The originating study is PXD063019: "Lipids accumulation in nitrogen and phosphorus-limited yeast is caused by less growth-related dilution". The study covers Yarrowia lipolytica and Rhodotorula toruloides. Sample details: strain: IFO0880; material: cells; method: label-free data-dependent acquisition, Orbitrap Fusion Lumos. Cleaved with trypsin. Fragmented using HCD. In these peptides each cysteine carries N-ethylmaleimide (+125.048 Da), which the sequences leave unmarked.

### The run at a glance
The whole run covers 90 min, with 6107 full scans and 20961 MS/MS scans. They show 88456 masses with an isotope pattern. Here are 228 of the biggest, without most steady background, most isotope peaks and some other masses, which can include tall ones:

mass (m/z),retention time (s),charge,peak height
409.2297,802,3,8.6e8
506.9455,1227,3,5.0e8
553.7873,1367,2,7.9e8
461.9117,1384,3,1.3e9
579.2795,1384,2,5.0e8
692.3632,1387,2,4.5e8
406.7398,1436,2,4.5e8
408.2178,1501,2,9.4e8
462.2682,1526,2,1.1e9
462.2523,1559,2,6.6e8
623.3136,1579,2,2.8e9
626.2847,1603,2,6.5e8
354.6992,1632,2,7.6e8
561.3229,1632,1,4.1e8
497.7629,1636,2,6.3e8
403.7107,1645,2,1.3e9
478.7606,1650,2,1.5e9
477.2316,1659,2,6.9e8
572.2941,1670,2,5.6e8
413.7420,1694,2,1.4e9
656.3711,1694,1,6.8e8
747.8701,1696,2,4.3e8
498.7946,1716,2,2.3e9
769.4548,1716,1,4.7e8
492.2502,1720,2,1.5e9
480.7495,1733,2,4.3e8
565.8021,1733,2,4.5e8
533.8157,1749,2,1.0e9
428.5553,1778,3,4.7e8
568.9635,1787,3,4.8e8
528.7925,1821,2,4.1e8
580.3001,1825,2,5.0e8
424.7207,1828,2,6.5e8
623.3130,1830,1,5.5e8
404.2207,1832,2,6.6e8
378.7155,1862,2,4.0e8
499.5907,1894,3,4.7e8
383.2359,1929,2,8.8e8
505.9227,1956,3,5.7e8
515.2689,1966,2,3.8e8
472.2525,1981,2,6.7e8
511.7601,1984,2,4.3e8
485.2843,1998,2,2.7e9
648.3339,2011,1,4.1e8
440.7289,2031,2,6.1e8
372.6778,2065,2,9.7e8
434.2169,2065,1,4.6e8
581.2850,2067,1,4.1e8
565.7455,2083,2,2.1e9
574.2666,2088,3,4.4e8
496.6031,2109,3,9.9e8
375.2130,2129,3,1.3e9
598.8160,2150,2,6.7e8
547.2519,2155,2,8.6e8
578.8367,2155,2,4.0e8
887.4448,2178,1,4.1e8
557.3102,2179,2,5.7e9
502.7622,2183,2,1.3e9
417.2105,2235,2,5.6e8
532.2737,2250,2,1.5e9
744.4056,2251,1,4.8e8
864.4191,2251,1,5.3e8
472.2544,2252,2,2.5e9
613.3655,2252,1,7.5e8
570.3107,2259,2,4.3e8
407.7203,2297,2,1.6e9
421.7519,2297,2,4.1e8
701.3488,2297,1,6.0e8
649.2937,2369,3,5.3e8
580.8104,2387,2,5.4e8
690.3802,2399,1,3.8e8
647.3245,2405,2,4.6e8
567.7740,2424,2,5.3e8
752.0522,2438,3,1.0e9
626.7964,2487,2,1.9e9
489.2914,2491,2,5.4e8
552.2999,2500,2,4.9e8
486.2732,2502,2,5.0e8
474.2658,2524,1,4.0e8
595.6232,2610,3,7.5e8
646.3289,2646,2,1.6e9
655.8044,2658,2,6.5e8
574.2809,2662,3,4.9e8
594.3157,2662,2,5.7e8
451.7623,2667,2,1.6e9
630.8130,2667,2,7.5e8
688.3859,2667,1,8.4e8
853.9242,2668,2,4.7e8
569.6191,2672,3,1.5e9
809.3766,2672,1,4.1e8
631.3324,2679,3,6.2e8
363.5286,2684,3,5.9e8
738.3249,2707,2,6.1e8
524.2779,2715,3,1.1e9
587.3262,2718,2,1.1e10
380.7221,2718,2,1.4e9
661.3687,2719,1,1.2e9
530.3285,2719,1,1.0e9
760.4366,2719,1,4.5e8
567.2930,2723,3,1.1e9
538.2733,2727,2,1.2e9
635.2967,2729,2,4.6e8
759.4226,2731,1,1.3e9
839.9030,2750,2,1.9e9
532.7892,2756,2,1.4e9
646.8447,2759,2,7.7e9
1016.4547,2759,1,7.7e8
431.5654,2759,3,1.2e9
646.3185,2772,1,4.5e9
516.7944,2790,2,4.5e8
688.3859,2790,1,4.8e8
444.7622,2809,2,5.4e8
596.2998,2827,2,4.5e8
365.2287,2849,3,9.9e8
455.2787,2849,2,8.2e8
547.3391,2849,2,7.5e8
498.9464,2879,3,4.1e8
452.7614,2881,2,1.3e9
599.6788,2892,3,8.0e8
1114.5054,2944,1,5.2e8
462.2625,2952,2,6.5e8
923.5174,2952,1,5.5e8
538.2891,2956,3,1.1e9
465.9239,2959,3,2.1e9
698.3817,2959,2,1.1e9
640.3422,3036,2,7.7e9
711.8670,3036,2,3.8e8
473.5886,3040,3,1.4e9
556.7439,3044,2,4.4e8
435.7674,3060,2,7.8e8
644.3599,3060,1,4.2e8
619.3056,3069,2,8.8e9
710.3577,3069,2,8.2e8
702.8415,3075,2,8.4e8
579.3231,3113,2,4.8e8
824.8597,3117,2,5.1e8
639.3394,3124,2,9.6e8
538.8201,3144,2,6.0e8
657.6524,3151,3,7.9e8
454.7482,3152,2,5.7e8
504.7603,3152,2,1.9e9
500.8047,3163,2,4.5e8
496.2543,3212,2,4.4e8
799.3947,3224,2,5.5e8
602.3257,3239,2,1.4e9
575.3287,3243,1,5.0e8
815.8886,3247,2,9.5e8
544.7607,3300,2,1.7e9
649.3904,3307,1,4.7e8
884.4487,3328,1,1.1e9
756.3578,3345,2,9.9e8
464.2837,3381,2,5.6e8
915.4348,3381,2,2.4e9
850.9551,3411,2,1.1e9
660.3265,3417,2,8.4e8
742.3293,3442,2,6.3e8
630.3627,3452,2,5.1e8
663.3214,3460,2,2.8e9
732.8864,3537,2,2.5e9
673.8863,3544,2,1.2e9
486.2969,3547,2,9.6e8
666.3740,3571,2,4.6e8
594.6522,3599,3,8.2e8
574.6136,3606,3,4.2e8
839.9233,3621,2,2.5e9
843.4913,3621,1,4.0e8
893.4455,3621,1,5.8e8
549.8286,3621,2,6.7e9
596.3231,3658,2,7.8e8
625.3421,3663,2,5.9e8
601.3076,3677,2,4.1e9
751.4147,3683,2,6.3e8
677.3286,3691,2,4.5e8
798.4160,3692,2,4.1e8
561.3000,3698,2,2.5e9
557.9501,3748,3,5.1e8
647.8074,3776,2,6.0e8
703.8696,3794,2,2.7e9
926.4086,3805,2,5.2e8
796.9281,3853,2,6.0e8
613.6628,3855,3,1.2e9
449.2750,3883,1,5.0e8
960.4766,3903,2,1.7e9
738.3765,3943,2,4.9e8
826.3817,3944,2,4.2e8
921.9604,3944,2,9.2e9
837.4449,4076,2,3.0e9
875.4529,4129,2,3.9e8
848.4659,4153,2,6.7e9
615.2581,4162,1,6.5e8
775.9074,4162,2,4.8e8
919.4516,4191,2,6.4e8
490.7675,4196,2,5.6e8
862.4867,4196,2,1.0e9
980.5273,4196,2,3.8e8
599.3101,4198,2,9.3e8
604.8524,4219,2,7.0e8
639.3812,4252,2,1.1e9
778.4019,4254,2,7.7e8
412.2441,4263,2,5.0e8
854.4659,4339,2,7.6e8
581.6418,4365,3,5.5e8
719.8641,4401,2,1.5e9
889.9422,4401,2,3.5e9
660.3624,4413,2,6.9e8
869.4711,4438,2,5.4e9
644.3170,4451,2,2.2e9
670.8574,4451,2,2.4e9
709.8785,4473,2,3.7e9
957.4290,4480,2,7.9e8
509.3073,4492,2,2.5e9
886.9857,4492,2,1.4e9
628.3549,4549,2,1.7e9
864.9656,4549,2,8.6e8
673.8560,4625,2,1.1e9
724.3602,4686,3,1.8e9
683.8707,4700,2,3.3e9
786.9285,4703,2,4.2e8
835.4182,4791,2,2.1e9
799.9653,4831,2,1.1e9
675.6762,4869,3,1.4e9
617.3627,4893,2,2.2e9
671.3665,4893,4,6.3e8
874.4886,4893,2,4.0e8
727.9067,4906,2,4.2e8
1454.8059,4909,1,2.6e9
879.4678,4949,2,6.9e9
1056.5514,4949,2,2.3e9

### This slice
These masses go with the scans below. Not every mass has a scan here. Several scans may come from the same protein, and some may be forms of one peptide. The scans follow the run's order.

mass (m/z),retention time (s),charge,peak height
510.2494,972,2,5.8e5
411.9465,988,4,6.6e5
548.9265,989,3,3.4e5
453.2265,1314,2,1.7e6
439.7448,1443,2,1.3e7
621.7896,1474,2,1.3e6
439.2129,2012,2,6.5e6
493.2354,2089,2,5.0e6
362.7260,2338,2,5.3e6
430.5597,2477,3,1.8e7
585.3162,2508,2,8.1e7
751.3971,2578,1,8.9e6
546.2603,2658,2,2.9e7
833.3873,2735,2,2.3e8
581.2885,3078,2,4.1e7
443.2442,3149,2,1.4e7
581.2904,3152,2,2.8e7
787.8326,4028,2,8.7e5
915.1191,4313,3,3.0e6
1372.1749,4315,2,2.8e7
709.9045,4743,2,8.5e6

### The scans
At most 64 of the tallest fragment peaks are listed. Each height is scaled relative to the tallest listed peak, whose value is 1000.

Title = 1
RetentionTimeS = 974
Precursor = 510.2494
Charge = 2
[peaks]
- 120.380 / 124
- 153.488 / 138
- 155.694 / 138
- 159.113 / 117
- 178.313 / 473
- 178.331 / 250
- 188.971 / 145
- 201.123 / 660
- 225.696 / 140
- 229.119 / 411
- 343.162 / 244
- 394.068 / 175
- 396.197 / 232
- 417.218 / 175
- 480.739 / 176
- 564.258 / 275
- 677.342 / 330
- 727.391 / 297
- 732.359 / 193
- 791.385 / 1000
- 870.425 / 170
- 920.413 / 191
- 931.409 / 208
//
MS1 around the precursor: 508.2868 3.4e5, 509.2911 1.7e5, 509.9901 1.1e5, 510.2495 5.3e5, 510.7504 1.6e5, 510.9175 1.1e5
Best hit: VENLM[Oxidation]NQR
Chance of being right: 99%
Source protein: HTH APSES-type domain-containing protein (AAT19DRAFT_16372, A0A2T0A356)
What each peak is:
a2	201.123
b2	229.119
b3	343.162
y6++	396.197
y3	417.218
y4	564.258
y5	677.342
y6-CH4SO	727.391
y6	791.385

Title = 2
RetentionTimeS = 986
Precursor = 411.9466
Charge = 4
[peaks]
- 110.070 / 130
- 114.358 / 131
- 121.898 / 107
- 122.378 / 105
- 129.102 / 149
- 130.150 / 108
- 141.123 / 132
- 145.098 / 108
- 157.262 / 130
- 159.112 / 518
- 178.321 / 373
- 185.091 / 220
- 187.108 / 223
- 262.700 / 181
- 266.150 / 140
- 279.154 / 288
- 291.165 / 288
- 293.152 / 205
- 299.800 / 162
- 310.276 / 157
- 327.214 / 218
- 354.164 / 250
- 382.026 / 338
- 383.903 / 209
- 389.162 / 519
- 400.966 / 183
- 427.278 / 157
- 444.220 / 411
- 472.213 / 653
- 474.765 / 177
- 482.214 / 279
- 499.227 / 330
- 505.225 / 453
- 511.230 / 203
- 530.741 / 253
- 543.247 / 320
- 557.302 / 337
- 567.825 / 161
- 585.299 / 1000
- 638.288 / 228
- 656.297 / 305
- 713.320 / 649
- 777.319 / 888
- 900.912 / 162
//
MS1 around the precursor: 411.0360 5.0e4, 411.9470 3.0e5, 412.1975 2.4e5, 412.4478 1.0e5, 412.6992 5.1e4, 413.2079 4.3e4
Best hit: LGREEPSVSM[Oxidation]DHSGK
Chance of being right: 99%
Source protein: Coatomer subunit beta' (FGENESH: predicted gene_1.424, A0A0K3C6U5)
What each peak is:
immonium H	110.070
y1-H2O	129.102
y2-NH3	187.108
y3	291.165
b5++	293.152
b3	327.214
y10+++	354.164
y7++	389.162
internal GREE	472.213
y9++	482.214
y14+++	511.230
y10++	530.741
y5	543.247
a5	557.302
b5	585.299
y7-CH4SO	713.320
y7	777.319

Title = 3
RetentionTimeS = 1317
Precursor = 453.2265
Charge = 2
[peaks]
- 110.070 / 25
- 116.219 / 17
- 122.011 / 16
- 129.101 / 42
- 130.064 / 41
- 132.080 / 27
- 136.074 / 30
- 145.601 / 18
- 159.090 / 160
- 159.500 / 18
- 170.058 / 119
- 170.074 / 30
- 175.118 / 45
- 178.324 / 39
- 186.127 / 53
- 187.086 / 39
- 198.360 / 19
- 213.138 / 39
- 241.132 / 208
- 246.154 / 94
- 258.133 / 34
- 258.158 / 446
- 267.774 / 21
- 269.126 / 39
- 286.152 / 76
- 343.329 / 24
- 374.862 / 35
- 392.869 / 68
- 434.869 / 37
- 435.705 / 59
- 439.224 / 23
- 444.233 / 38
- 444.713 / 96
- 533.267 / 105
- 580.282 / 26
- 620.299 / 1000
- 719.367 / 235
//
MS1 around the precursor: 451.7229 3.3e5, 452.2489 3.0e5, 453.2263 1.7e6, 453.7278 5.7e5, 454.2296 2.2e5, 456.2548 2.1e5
Best hit: WVSSAEAR
Chance of being right: 99%
Source protein: RHTO0S22e00430g1_1 (RHTO0S_22e00430g, A0A061BG58)
What each peak is:
immonium W	159.090
y1	175.118
y2	246.154
y5-H2O++	258.133
a2	258.158
b2	286.152
p-NH3++	444.713
y5	533.267
y6	620.299
y7	719.367

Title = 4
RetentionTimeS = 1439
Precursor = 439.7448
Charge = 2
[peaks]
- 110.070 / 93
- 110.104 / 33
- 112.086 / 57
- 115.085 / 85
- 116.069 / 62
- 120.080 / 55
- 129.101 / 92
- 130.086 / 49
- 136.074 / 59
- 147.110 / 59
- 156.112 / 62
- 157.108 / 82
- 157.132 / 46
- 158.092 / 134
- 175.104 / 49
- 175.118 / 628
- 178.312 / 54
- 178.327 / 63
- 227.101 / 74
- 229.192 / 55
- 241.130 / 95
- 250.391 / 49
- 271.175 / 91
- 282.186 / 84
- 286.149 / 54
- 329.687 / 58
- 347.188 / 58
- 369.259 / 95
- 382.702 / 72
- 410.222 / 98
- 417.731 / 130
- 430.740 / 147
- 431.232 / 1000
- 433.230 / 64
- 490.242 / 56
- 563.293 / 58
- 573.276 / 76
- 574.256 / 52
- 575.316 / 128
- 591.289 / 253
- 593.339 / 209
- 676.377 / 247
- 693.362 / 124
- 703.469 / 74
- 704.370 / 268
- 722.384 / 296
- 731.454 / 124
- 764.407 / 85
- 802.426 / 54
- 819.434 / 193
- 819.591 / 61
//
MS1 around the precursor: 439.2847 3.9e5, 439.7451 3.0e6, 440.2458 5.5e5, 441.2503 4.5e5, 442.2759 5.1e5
Best hit: REFGTLR
Chance of being right: 80%
Source protein: FHA domain-containing protein (FGENESH: predicted gene_13.219, A0A0K3CNH3), if the peptide is right
What each peak is:
immonium R-NH3	112.086
immonium F	120.080
y1-H2O	157.108
y1-NH3	158.092
y1	175.118
y2-NH3	271.175
b2	286.149
p-H2O++	430.740
p-NH3++	431.232
b4	490.242
a5	563.293
b5-H2O	573.276
b5-NH3	574.256
b5	591.289
y5	593.339
a6	676.377
b6	704.370
y6	722.384

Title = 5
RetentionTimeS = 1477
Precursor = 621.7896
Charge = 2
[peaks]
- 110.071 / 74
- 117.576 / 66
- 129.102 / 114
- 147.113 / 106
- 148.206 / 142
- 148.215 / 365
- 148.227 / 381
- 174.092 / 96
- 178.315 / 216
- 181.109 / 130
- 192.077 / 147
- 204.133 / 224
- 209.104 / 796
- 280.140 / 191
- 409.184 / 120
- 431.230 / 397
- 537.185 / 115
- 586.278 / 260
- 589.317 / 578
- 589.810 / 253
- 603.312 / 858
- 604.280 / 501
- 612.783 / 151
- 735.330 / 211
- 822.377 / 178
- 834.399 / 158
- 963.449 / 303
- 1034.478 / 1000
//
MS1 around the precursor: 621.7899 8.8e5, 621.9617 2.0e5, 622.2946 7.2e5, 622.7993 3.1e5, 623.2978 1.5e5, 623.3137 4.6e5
Best hit: AHAEVWSEEGK
Chance of being right: 99%
Source protein: FHA domain-containing protein (FGENESH: predicted gene_13.219, A0A0K3CNH3)
What each peak is:
immonium H	110.071
y1-H2O	129.102
y1	147.113
a2	181.109
y2	204.133
b2	209.104
b3	280.140
b4	409.184
y10++	586.278
p-H2O++	612.783
y6	735.330
y7	834.399
y8	963.449
y9	1034.478

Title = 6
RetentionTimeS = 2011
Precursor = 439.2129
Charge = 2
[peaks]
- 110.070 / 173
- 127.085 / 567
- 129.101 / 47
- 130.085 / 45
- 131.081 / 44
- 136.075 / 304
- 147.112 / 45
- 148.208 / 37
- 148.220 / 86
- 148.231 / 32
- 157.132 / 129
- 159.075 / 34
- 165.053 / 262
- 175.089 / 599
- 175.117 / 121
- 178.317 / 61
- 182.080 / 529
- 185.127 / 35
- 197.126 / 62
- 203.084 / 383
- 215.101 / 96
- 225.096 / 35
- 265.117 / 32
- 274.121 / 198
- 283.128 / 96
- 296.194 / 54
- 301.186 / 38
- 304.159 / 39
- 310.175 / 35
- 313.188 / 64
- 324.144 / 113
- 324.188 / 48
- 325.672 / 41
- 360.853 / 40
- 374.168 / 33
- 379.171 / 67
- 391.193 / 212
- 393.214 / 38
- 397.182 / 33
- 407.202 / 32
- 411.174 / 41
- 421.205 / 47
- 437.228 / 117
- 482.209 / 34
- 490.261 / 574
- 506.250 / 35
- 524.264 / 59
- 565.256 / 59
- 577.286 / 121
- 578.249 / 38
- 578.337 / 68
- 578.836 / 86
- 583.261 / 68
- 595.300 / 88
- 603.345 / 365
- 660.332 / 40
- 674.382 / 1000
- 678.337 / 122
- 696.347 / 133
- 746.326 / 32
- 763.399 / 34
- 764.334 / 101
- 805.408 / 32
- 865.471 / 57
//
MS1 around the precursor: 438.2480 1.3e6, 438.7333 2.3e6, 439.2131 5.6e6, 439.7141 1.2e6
Best hit: IWHSATY
Chance of being right: 99%
Source protein: Coatomer subunit beta' (FGENESH: predicted gene_1.424, A0A0K3C6U5)
What each peak is:
immonium H	110.070
immonium Y	136.075
y1	182.080
y2-H2O	265.117
y2	283.128
internal HSAT	397.182
internal WHS	411.174
b3	437.228
b4-H2O	506.250
b4	524.264
b5-H2O	577.286
y5	578.249
b5	595.300
b6-H2O	678.337
b6	696.347
y6-H2O	746.326
y6	764.334

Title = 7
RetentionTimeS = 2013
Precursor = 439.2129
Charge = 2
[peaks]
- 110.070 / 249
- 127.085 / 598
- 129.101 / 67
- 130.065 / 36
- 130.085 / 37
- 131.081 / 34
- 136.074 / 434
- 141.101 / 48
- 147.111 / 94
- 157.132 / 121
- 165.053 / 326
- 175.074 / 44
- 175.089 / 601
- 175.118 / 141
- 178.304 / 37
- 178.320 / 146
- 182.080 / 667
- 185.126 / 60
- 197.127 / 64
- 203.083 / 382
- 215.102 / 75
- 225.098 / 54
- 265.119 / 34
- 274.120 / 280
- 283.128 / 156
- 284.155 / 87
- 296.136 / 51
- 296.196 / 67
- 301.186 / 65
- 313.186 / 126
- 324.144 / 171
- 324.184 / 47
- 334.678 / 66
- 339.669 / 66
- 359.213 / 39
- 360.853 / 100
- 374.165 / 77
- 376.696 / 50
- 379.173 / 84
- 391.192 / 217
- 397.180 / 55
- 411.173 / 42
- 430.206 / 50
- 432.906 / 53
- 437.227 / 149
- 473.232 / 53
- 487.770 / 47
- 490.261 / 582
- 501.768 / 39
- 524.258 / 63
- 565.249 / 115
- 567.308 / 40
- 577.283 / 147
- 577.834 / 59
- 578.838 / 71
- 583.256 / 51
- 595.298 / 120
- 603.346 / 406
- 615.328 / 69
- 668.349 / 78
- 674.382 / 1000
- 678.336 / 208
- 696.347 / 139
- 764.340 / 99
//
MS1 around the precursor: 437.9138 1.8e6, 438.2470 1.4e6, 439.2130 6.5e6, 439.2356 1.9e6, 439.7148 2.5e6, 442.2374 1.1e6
The same precursor as scan 6 and at about the same time. The peaks in common include scan 6's b3, b4, b5, b6, y1, y2 and y6.
Best hit: IWHSATY
Chance of being right: 95%
Source protein: Coatomer subunit beta' (FGENESH: predicted gene_1.424, A0A0K3C6U5)
What each peak is:
immonium H	110.070
immonium Y	136.074
y1	182.080
y2-H2O	265.119
y2	283.128
internal HSA	296.136
b6-H2O++	339.669
internal HSAT	397.180
internal WHS	411.173
p-H2O++	430.206
b3	437.227
b4	524.258
b5-H2O	577.283
b5	595.298
a6	668.349
b6-H2O	678.336
b6	696.347
y6	764.340

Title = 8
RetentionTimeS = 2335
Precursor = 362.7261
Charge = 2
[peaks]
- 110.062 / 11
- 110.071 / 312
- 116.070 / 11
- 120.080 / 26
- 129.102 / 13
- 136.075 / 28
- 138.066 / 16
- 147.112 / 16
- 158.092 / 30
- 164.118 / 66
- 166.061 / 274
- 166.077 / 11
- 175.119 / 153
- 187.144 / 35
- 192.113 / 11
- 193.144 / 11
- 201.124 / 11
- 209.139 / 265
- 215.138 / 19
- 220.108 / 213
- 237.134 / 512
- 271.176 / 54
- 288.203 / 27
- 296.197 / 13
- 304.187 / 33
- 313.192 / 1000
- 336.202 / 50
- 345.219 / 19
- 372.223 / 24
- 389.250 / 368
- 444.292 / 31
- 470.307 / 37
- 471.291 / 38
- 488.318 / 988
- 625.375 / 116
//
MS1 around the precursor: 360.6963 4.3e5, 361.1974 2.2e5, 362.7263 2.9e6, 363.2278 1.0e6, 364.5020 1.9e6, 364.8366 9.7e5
Best hit: none found

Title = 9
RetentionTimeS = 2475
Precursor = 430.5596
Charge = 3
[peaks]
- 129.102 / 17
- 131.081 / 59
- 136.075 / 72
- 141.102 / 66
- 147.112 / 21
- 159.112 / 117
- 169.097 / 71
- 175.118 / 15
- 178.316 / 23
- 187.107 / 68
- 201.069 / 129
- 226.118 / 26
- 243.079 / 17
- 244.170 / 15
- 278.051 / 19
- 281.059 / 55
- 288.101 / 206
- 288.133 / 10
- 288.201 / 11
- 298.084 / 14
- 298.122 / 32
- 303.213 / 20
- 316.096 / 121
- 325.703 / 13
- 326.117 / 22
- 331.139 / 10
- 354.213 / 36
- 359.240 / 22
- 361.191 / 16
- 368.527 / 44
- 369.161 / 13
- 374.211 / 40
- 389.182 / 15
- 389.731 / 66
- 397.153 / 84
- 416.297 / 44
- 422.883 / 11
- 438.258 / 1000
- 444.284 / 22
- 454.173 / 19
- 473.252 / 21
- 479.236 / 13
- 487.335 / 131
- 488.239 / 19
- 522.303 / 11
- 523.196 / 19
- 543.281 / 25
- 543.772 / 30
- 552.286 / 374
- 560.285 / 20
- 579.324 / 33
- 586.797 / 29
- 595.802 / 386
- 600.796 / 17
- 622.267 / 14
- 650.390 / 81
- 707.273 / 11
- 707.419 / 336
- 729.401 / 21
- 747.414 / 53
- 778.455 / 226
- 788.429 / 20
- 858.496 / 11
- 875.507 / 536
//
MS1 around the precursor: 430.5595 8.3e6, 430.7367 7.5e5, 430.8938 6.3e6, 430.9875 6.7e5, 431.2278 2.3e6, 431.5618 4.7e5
Best hit: VSCPAGYALRK
Chance of being right: 99%
Source protein: FGENESH: predicted gene_9.479 protein (FGENESH: predicted gene_9.479, A0A0K3CKS7)
What each peak is:
y1-H2O	129.102
immonium Y	136.075
y1	147.112
a2	159.112
b2-H2O	169.097
b2	187.107
internal PAG	226.118
y4++	244.170
internal SC-CO	288.101
internal SC-H2O	298.084
internal CP-CO	298.122
y2	303.213
internal SC	316.096
y5++	325.703
internal CP	326.117
y6++	354.213
y9+++	368.527
internal PAGY	389.182
y7++	389.731
b3-H2O	397.153
y3	416.297
y8++	438.258
internal CPAG	454.173
y4	487.335
y9-NH3++	543.772
y9++	552.286
y10-H2O++	586.797
y10++	595.802
b6-H2O	622.267
y6	707.419
y7	778.455
y8	875.507

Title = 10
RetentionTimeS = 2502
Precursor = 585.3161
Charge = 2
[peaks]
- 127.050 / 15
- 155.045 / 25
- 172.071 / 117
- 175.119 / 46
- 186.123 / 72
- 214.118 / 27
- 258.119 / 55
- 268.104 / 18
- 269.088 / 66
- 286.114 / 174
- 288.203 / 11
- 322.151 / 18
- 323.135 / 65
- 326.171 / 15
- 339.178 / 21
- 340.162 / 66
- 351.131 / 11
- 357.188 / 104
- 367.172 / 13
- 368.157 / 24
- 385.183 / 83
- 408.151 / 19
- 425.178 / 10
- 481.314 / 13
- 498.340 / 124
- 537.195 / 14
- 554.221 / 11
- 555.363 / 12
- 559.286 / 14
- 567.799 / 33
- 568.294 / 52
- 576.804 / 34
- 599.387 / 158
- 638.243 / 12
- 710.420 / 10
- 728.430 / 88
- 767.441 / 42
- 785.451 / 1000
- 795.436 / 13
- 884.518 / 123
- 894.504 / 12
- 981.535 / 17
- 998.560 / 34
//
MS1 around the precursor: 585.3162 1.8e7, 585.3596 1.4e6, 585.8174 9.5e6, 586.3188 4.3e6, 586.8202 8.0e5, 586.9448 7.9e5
Best hit: GNNVGETPLIR
Chance of being right: 99%
Source protein: HTH APSES-type domain-containing protein (AAT19DRAFT_16372, A0A2T0A356)
What each peak is:
b2-NH3	155.045
b2	172.071
y1	175.119
internal NV-CO	186.123
internal NV	214.118
a3	258.119
b3-H2O	268.104
b3-NH3	269.088
b3	286.114
y2	288.203
a4	357.188
b4-H2O	367.172
b4-NH3	368.157
b4	385.183
b5-NH3	425.178
y4-NH3	481.314
y4	498.340
b6-NH3	554.221
p-NH3++	576.804
y5	599.387
y6-H2O	710.420
y6	728.430
y7-H2O	767.441
y7	785.451
y8	884.518
y9-NH3	981.535
y9	998.560

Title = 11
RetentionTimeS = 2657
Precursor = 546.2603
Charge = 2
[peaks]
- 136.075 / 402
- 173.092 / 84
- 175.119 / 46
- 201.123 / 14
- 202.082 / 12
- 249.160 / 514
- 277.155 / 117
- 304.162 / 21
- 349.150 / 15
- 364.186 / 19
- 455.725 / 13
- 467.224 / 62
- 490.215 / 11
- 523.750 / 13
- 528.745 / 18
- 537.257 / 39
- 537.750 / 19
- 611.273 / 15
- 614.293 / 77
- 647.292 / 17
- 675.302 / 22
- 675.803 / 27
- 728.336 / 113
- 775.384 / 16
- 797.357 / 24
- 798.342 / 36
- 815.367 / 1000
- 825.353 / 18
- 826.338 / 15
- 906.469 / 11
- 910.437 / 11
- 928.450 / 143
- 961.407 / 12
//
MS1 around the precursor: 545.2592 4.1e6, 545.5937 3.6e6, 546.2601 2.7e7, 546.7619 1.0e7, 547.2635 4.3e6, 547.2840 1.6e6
Best hit: YLSNFYER
Chance of being right: 99%
Source protein: BY PROTMAP: gi|647398855|emb|CDR43090.1| RHTO0S07e08196g1_1 [Rhodosporidium toruloides] (FGENESH: predicted gene_7.271, A0A0K3CHQ9)
What each peak is:
immonium Y	136.075
y1	175.119
internal LS	201.123
internal SN	202.082
a2	249.160
b2	277.155
y2	304.162
internal SNF	349.150
b3	364.186
y7-H2O++	455.725
y3	467.224
p-H2O++	537.257
p-NH3++	537.750
y4	614.293
y5	728.336
y6-H2O	797.357
y6-NH3	798.342
y6	815.367
y7-H2O	910.437
y7	928.450

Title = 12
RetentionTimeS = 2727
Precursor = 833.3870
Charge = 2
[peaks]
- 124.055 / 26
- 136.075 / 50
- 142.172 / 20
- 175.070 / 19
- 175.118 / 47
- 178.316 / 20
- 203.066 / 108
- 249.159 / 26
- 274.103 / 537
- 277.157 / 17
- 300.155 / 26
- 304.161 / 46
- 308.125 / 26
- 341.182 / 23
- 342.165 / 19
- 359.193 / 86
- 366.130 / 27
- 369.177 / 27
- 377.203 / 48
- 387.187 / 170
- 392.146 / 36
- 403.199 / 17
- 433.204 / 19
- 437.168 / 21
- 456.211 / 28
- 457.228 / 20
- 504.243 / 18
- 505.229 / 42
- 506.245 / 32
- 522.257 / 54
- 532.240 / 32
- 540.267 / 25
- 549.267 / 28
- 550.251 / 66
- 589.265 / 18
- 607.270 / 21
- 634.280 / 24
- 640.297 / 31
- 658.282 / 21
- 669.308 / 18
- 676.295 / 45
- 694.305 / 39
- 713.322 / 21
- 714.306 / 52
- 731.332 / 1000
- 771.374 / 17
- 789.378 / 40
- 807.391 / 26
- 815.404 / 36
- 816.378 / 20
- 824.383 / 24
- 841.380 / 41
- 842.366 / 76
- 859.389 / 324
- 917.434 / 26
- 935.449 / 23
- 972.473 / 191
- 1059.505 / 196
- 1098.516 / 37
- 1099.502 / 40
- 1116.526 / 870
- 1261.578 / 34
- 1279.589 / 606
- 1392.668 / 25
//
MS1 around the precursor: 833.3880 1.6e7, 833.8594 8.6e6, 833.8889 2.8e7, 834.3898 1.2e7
Best hit: SDALYGSLQPSNEER
Chance of being right: 99%
Source protein: BY PROTMAP: gi|647398855|emb|CDR43090.1| RHTO0S07e08196g1_1 [Rhodosporidium toruloides] (FGENESH: predicted gene_7.271, A0A0K3CHQ9)
What each peak is:
immonium Y	136.075
a2	175.070
y1	175.118
b2	203.066
internal LY-CO	249.159
b3	274.103
internal LY	277.157
internal DAL	300.155
y2	304.161
internal YGS	308.125
a4	359.193
b4-H2O	369.177
b4	387.187
y3	433.204
a5	522.257
b5-H2O	532.240
b5	550.251
b6-H2O	589.265
b6	607.270
y5	634.280
y11++	640.297
b7-H2O	676.295
b7	694.305
y6-H2O	713.322
y6-NH3	714.306
y6	731.332
b8-H2O	789.378
b8	807.391
p-H2O++	824.383
y7-H2O	841.380
y7-NH3	842.366
y7	859.389
b9-H2O	917.434
b9	935.449
y8	972.473
y9	1059.505
y10-H2O	1098.516
y10-NH3	1099.502
y10	1116.526
y11-H2O	1261.578
y11	1279.589
y12	1392.668

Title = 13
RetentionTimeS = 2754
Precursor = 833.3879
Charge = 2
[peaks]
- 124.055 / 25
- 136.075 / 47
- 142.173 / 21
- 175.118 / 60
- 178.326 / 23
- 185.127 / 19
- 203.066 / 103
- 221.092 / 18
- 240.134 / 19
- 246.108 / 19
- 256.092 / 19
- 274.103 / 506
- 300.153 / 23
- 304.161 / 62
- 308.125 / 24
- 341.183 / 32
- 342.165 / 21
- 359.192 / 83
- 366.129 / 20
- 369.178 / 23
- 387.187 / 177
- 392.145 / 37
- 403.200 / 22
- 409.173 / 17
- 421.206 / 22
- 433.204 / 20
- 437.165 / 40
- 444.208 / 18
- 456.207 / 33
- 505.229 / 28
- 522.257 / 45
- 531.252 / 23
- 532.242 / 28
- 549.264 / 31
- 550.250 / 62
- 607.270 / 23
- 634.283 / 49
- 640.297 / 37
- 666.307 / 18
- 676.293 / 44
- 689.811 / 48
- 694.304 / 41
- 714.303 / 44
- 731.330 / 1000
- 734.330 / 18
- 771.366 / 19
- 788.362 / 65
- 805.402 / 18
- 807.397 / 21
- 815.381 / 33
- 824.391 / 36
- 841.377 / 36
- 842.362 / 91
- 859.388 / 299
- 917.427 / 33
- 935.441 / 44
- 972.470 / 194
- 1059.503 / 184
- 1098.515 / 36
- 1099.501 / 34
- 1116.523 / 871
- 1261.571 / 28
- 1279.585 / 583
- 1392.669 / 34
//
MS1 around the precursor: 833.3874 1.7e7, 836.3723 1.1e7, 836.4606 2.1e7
The same precursor as scan 12 and at about the same time. Recurring here: that scan's y6, y7, y8, y9, y10, y11, y11++ and y12.
Best hit: SDALYGSLQPSNEER
Chance of being right: 99%
Source protein: BY PROTMAP: gi|647398855|emb|CDR43090.1| RHTO0S07e08196g1_1 [Rhodosporidium toruloides] (FGENESH: predicted gene_7.271, A0A0K3CHQ9)
What each peak is:
immonium Y	136.075
y1	175.118
internal AL	185.127
b2	203.066
internal YG	221.092
a3	246.108
b3-H2O	256.092
b3	274.103
internal DAL	300.153
y2	304.161
internal YGS	308.125
a4	359.192
b4-H2O	369.178
b4	387.187
internal LYGS	421.206
y3	433.204
a5	522.257
b5-H2O	532.242
b5	550.250
b6	607.270
y5	634.283
y11++	640.297
a7	666.307
b7-H2O	676.293
b7	694.304
y6-NH3	714.303
y6	731.330
p-H2O++	824.391
y7-H2O	841.377
y7-NH3	842.362
y7	859.388
b9-H2O	917.427
b9	935.441
y8	972.470
y9	1059.503
y10-H2O	1098.515
y10-NH3	1099.501
y10	1116.523
y11-H2O	1261.571
y11	1279.585
y12	1392.669

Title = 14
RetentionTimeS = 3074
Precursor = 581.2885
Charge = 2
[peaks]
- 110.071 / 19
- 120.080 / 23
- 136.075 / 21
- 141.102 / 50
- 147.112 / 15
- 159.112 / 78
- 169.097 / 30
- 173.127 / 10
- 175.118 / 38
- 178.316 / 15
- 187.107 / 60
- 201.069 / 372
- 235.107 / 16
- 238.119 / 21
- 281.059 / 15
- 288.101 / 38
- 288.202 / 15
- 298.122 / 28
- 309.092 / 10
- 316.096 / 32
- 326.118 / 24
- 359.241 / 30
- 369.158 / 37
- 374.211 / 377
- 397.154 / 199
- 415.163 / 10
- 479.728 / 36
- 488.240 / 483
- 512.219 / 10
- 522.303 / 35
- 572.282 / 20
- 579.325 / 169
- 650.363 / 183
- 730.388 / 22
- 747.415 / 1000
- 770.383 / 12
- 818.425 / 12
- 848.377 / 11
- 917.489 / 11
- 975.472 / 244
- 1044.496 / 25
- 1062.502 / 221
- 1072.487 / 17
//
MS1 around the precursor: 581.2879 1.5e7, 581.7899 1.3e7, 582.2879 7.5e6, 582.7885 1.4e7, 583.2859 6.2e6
Against scan 9, this peptide measures about 128.09 Da lighter. Recurring here: scan 9's b2. Moved by the same mass: scan 9's y2 to 175.118 (y1 here), y3 to 288.202 (y2 here), y4 to 359.241 (y3 here), y6 to 579.325 (y5 here), y7 to 650.363 (y6 here).
Best hit: VSCPAGYALR
Chance of being right: 99%
Source protein: FGENESH: predicted gene_9.479 protein (FGENESH: predicted gene_9.479, A0A0K3CKS7)
What each peak is:
immonium Y	136.075
a2	159.112
b2-H2O	169.097
y1	175.118
b2	187.107
internal YA	235.107
internal SC-CO	288.101
y2	288.202
internal CP-CO	298.122
internal SC	316.096
internal CP	326.118
y3	359.241
y7++	374.211
b3-H2O	397.154
b3	415.163
y8-NH3++	479.728
y8++	488.240
b4	512.219
y4	522.303
p-H2O++	572.282
y5	579.325
y6	650.363
y7-NH3	730.388
y7	747.415
y8	975.472
y9-H2O	1044.496
y9	1062.502

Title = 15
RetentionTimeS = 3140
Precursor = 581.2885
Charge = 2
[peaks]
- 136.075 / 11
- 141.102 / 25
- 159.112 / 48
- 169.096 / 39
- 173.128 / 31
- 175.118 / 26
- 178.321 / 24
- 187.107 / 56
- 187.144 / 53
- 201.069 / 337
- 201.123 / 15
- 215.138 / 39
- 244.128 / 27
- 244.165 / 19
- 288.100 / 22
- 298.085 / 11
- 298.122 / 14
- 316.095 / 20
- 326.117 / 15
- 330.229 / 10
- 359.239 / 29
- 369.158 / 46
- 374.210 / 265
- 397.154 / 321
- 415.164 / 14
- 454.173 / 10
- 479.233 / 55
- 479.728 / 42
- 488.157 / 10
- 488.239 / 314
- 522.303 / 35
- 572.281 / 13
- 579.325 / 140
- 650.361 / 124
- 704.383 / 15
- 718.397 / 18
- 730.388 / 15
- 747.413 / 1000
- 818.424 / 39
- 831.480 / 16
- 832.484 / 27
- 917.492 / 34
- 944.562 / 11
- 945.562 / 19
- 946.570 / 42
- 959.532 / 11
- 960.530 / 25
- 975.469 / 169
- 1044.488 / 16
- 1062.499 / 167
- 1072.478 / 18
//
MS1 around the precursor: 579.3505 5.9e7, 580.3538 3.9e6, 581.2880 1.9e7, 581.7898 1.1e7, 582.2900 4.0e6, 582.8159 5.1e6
The same precursor as scan 14. The peaks in common include scan 14's y4, y5, y6, y7, y7++, y8, y8++ and y9.
Best hit: VSCPAGYALR
Chance of being right: 99%
Source protein: FGENESH: predicted gene_9.479 protein (FGENESH: predicted gene_9.479, A0A0K3CKS7)
What each peak is:
immonium Y	136.075
a2	159.112
b2-H2O	169.096
y1	175.118
b2	187.107
internal SC-CO	288.100
internal SC-H2O	298.085
internal CP-CO	298.122
internal SC	316.095
internal CP	326.117
y3	359.239
y7++	374.210
b3-H2O	397.154
b3	415.164
internal CPAG	454.173
y8-NH3++	479.728
y8++	488.239
y4	522.303
p-H2O++	572.281
y5	579.325
y6	650.361
y7-NH3	730.388
y7	747.413
y8	975.469
y9-H2O	1044.488
y9	1062.499

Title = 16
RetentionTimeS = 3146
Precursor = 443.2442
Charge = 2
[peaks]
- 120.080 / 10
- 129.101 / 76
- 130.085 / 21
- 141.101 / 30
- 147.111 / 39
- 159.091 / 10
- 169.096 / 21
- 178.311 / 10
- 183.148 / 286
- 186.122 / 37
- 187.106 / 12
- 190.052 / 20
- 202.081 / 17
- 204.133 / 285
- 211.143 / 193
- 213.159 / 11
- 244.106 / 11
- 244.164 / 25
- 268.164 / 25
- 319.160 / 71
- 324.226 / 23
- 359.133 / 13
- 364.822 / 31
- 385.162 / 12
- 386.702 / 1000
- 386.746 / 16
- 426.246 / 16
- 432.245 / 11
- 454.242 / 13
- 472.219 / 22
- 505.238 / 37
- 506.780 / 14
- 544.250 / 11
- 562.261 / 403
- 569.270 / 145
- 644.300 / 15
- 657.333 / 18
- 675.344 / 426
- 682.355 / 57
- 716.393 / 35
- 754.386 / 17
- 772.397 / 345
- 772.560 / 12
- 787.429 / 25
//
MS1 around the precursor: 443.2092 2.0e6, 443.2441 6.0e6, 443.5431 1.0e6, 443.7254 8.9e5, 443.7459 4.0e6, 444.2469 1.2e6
Best hit: LPLGWDGK
Chance of being right: 99%
Source protein: BY PROTMAP: gi|647398855|emb|CDR43090.1| RHTO0S07e08196g1_1 [Rhodosporidium toruloides] (FGENESH: predicted gene_7.271, A0A0K3CHQ9)
What each peak is:
y1-H2O	129.101
y1-NH3	130.085
y1	147.111
immonium W	159.091
a2	183.148
y2-H2O	186.122
y2-NH3	187.106
y2	204.133
b2	211.143
internal GW	244.106
internal PLG	268.164
y3	319.160
b3	324.226
internal GWD	359.133
y7++	386.702
internal PLGW	454.242
internal LGWD	472.219
y4	505.238
y5-H2O	544.250
y5	562.261
internal PLGWD	569.270
y6-H2O	657.333
y6	675.344
b6	682.355
y7-H2O	754.386
y7	772.397

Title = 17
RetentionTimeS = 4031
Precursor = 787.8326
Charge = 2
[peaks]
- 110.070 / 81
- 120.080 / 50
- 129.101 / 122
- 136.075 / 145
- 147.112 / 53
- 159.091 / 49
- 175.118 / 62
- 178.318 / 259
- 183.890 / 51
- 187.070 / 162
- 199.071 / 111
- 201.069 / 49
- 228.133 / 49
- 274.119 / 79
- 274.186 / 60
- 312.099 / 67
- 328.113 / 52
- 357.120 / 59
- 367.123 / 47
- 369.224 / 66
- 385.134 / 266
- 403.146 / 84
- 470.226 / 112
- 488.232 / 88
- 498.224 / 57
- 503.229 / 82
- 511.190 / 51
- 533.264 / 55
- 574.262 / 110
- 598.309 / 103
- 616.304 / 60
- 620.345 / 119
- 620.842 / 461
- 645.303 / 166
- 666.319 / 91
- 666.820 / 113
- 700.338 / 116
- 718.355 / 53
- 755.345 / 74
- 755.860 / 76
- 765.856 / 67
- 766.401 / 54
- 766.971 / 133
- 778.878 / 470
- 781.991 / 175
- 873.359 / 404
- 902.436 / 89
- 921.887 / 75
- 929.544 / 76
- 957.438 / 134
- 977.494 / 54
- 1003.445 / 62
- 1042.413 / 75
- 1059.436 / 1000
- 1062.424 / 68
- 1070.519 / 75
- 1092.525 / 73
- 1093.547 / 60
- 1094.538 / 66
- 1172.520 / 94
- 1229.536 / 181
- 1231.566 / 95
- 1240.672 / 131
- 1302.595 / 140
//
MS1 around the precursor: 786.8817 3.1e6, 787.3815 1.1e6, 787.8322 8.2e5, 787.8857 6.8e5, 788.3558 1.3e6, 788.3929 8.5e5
Best hit: ESEGIWCAACQK
Chance of being right: 99%
Source protein: BY PROTMAP: gi|647398855|emb|CDR43090.1| RHTO0S07e08196g1_1 [Rhodosporidium toruloides] (FGENESH: predicted gene_7.271, A0A0K3CHQ9)
What each peak is:
y1-H2O	129.101
y1	147.112
immonium W	159.091
b2-H2O	199.071
b3-H2O	328.113
b4-H2O	385.134
b4	403.146
b5-H2O	498.224
y3	503.229
y4	574.262
y5	645.303
y6	873.359
y7-NH3	1042.413
y7	1059.436
y8	1172.520
y9	1229.536

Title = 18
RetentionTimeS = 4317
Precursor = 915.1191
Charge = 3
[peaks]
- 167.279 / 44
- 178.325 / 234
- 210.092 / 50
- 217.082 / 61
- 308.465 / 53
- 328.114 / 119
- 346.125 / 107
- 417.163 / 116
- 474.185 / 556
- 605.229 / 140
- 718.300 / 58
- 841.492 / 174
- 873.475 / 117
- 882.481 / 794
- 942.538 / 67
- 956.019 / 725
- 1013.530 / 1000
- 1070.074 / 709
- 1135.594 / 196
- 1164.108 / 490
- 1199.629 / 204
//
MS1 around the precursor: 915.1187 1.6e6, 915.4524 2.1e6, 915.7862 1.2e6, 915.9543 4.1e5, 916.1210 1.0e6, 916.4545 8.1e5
Best hit: [Acetyl]-SSEAGMIDFPSRPAGQGATPQGLGTLR
Chance of being right: 90%
Source protein: FHA domain-containing protein (FGENESH: predicted gene_13.219, A0A0K3CNH3)
What each peak is:
b2	217.082
b3-H2O	328.114
b3	346.125
b4	417.163
b5	474.185
b6	605.229
y8	841.492
y18-H2O++	873.475
y18++	882.481
y9	942.538
y19++	956.019
y20++	1013.530
y21++	1070.074
y22++	1135.594
y23++	1164.108
y24++	1199.629

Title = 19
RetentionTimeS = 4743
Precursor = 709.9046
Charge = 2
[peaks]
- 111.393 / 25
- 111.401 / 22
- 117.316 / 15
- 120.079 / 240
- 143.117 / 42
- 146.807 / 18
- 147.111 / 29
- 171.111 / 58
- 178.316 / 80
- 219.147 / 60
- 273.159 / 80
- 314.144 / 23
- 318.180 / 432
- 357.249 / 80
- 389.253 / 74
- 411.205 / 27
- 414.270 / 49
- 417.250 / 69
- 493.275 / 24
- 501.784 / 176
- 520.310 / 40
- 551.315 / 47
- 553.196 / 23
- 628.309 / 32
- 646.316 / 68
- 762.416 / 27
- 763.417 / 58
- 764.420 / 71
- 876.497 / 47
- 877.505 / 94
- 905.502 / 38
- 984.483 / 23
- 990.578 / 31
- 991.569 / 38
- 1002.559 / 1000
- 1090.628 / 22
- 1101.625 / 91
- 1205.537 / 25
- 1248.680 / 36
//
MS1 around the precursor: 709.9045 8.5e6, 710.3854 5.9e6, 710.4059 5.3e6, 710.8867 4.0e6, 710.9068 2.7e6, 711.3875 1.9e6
Best hit: GLFVPGNTLYPLK
Chance of being right: 99%
Source protein: RHTO0S22e00430g1_1 (RHTO0S_22e00430g, A0A061BG58)
What each peak is:
immonium F	120.079
a2	143.117
y1	147.111
b2	171.111
b3	318.180
y3	357.249
a4	389.253
b4	417.250
y9-NH3++	493.275
y9++	501.784
y4	520.310
y10++	551.315
internal PGNTLY	646.316
y8	905.502
y9	1002.559
y10	1101.625
y11	1248.680

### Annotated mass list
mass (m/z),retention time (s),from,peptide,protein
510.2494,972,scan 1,VENLM[Oxidation]NQR,HTH APSES-type domain-containing protein (A0A2T0A356)
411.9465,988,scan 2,LGREEPSVSM[Oxidation]DHSGK,Coatomer subunit beta' (A0A0K3C6U5)
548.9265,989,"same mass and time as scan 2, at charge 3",LGREEPSVSM[Oxidation]DHSGK,Coatomer subunit beta' (A0A0K3C6U5)
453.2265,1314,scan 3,WVSSAEAR,RHTO0S22e00430g1_1 (A0A061BG58)
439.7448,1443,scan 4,REFGTLR (uncertain),"FHA domain-containing protein (A0A0K3CNH3), if the peptide is right"
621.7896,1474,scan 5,AHAEVWSEEGK,FHA domain-containing protein (A0A0K3CNH3)
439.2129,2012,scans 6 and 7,IWHSATY,Coatomer subunit beta' (A0A0K3C6U5)
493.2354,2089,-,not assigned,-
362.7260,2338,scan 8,not assigned,-
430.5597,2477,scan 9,VSCPAGYALRK,FGENESH: predicted gene_9.479 protein (A0A0K3CKS7)
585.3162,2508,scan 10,GNNVGETPLIR,HTH APSES-type domain-containing protein (A0A2T0A356)
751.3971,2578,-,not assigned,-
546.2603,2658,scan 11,YLSNFYER,BY PROTMAP: gi|647398855|emb|CDR43090.1| RHTO0S07e08196g1_1 [Rhodosporidium toruloides] (A0A0K3CHQ9)
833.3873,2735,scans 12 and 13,SDALYGSLQPSNEER,BY PROTMAP: gi|647398855|emb|CDR43090.1| RHTO0S07e08196g1_1 [Rhodosporidium toruloides] (A0A0K3CHQ9)
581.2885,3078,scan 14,VSCPAGYALR,FGENESH: predicted gene_9.479 protein (A0A0K3CKS7)
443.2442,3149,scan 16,LPLGWDGK,BY PROTMAP: gi|647398855|emb|CDR43090.1| RHTO0S07e08196g1_1 [Rhodosporidium toruloides] (A0A0K3CHQ9)
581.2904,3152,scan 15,VSCPAGYALR,FGENESH: predicted gene_9.479 protein (A0A0K3CKS7)
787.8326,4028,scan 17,ESEGIWCAACQK,BY PROTMAP: gi|647398855|emb|CDR43090.1| RHTO0S07e08196g1_1 [Rhodosporidium toruloides] (A0A0K3CHQ9)
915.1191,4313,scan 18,[Acetyl]-SSEAGMIDFPSRPAGQGATPQGLGTLR,FHA domain-containing protein (A0A0K3CNH3)
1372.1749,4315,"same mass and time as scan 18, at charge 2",[Acetyl]-SSEAGMIDFPSRPAGQGATPQGLGTLR,FHA domain-containing protein (A0A0K3CNH3)
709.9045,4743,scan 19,GLFVPGNTLYPLK,RHTO0S22e00430g1_1 (A0A061BG58)

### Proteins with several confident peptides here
- Scans 1 and 10: 2 peptides of HTH APSES-type domain-containing protein (AAT19DRAFT_16372, A0A2T0A356). These scans cover residues 319-329 and 634-641 of its 778 residues.
- Scans 2, 6 and 7: 2 peptides of Coatomer subunit beta' (FGENESH: predicted gene_1.424, A0A0K3C6U5). These scans cover residues 254-260 and 298-312 of its 900 residues.
- Scans 3 and 19: 2 peptides of RHTO0S22e00430g1_1 (RHTO0S_22e00430g, A0A061BG58). These scans cover residues 200-207 and 217-229 of its 562 residues.
- Scans 5 and 18: 2 peptides of FHA domain-containing protein (FGENESH: predicted gene_13.219, A0A0K3CNH3). These scans cover residues 2-28 and 137-147 of its 778 residues. Scan 4 may belong here too.
- Scans 9, 14 and 15: 2 peptides of FGENESH: predicted gene_9.479 protein (FGENESH: predicted gene_9.479, A0A0K3CKS7). These scans cover residues 243-253 of its 273 residues.
- Scans 11, 12, 13, 16 and 17: 4 peptides of BY PROTMAP: gi|647398855|emb|CDR43090.1| RHTO0S07e08196g1_1 [Rhodosporidium toruloides] (FGENESH: predicted gene_7.271, A0A0K3CHQ9). These scans cover residues 58-72, 210-217, 259-270 and 415-422 of its 533 residues.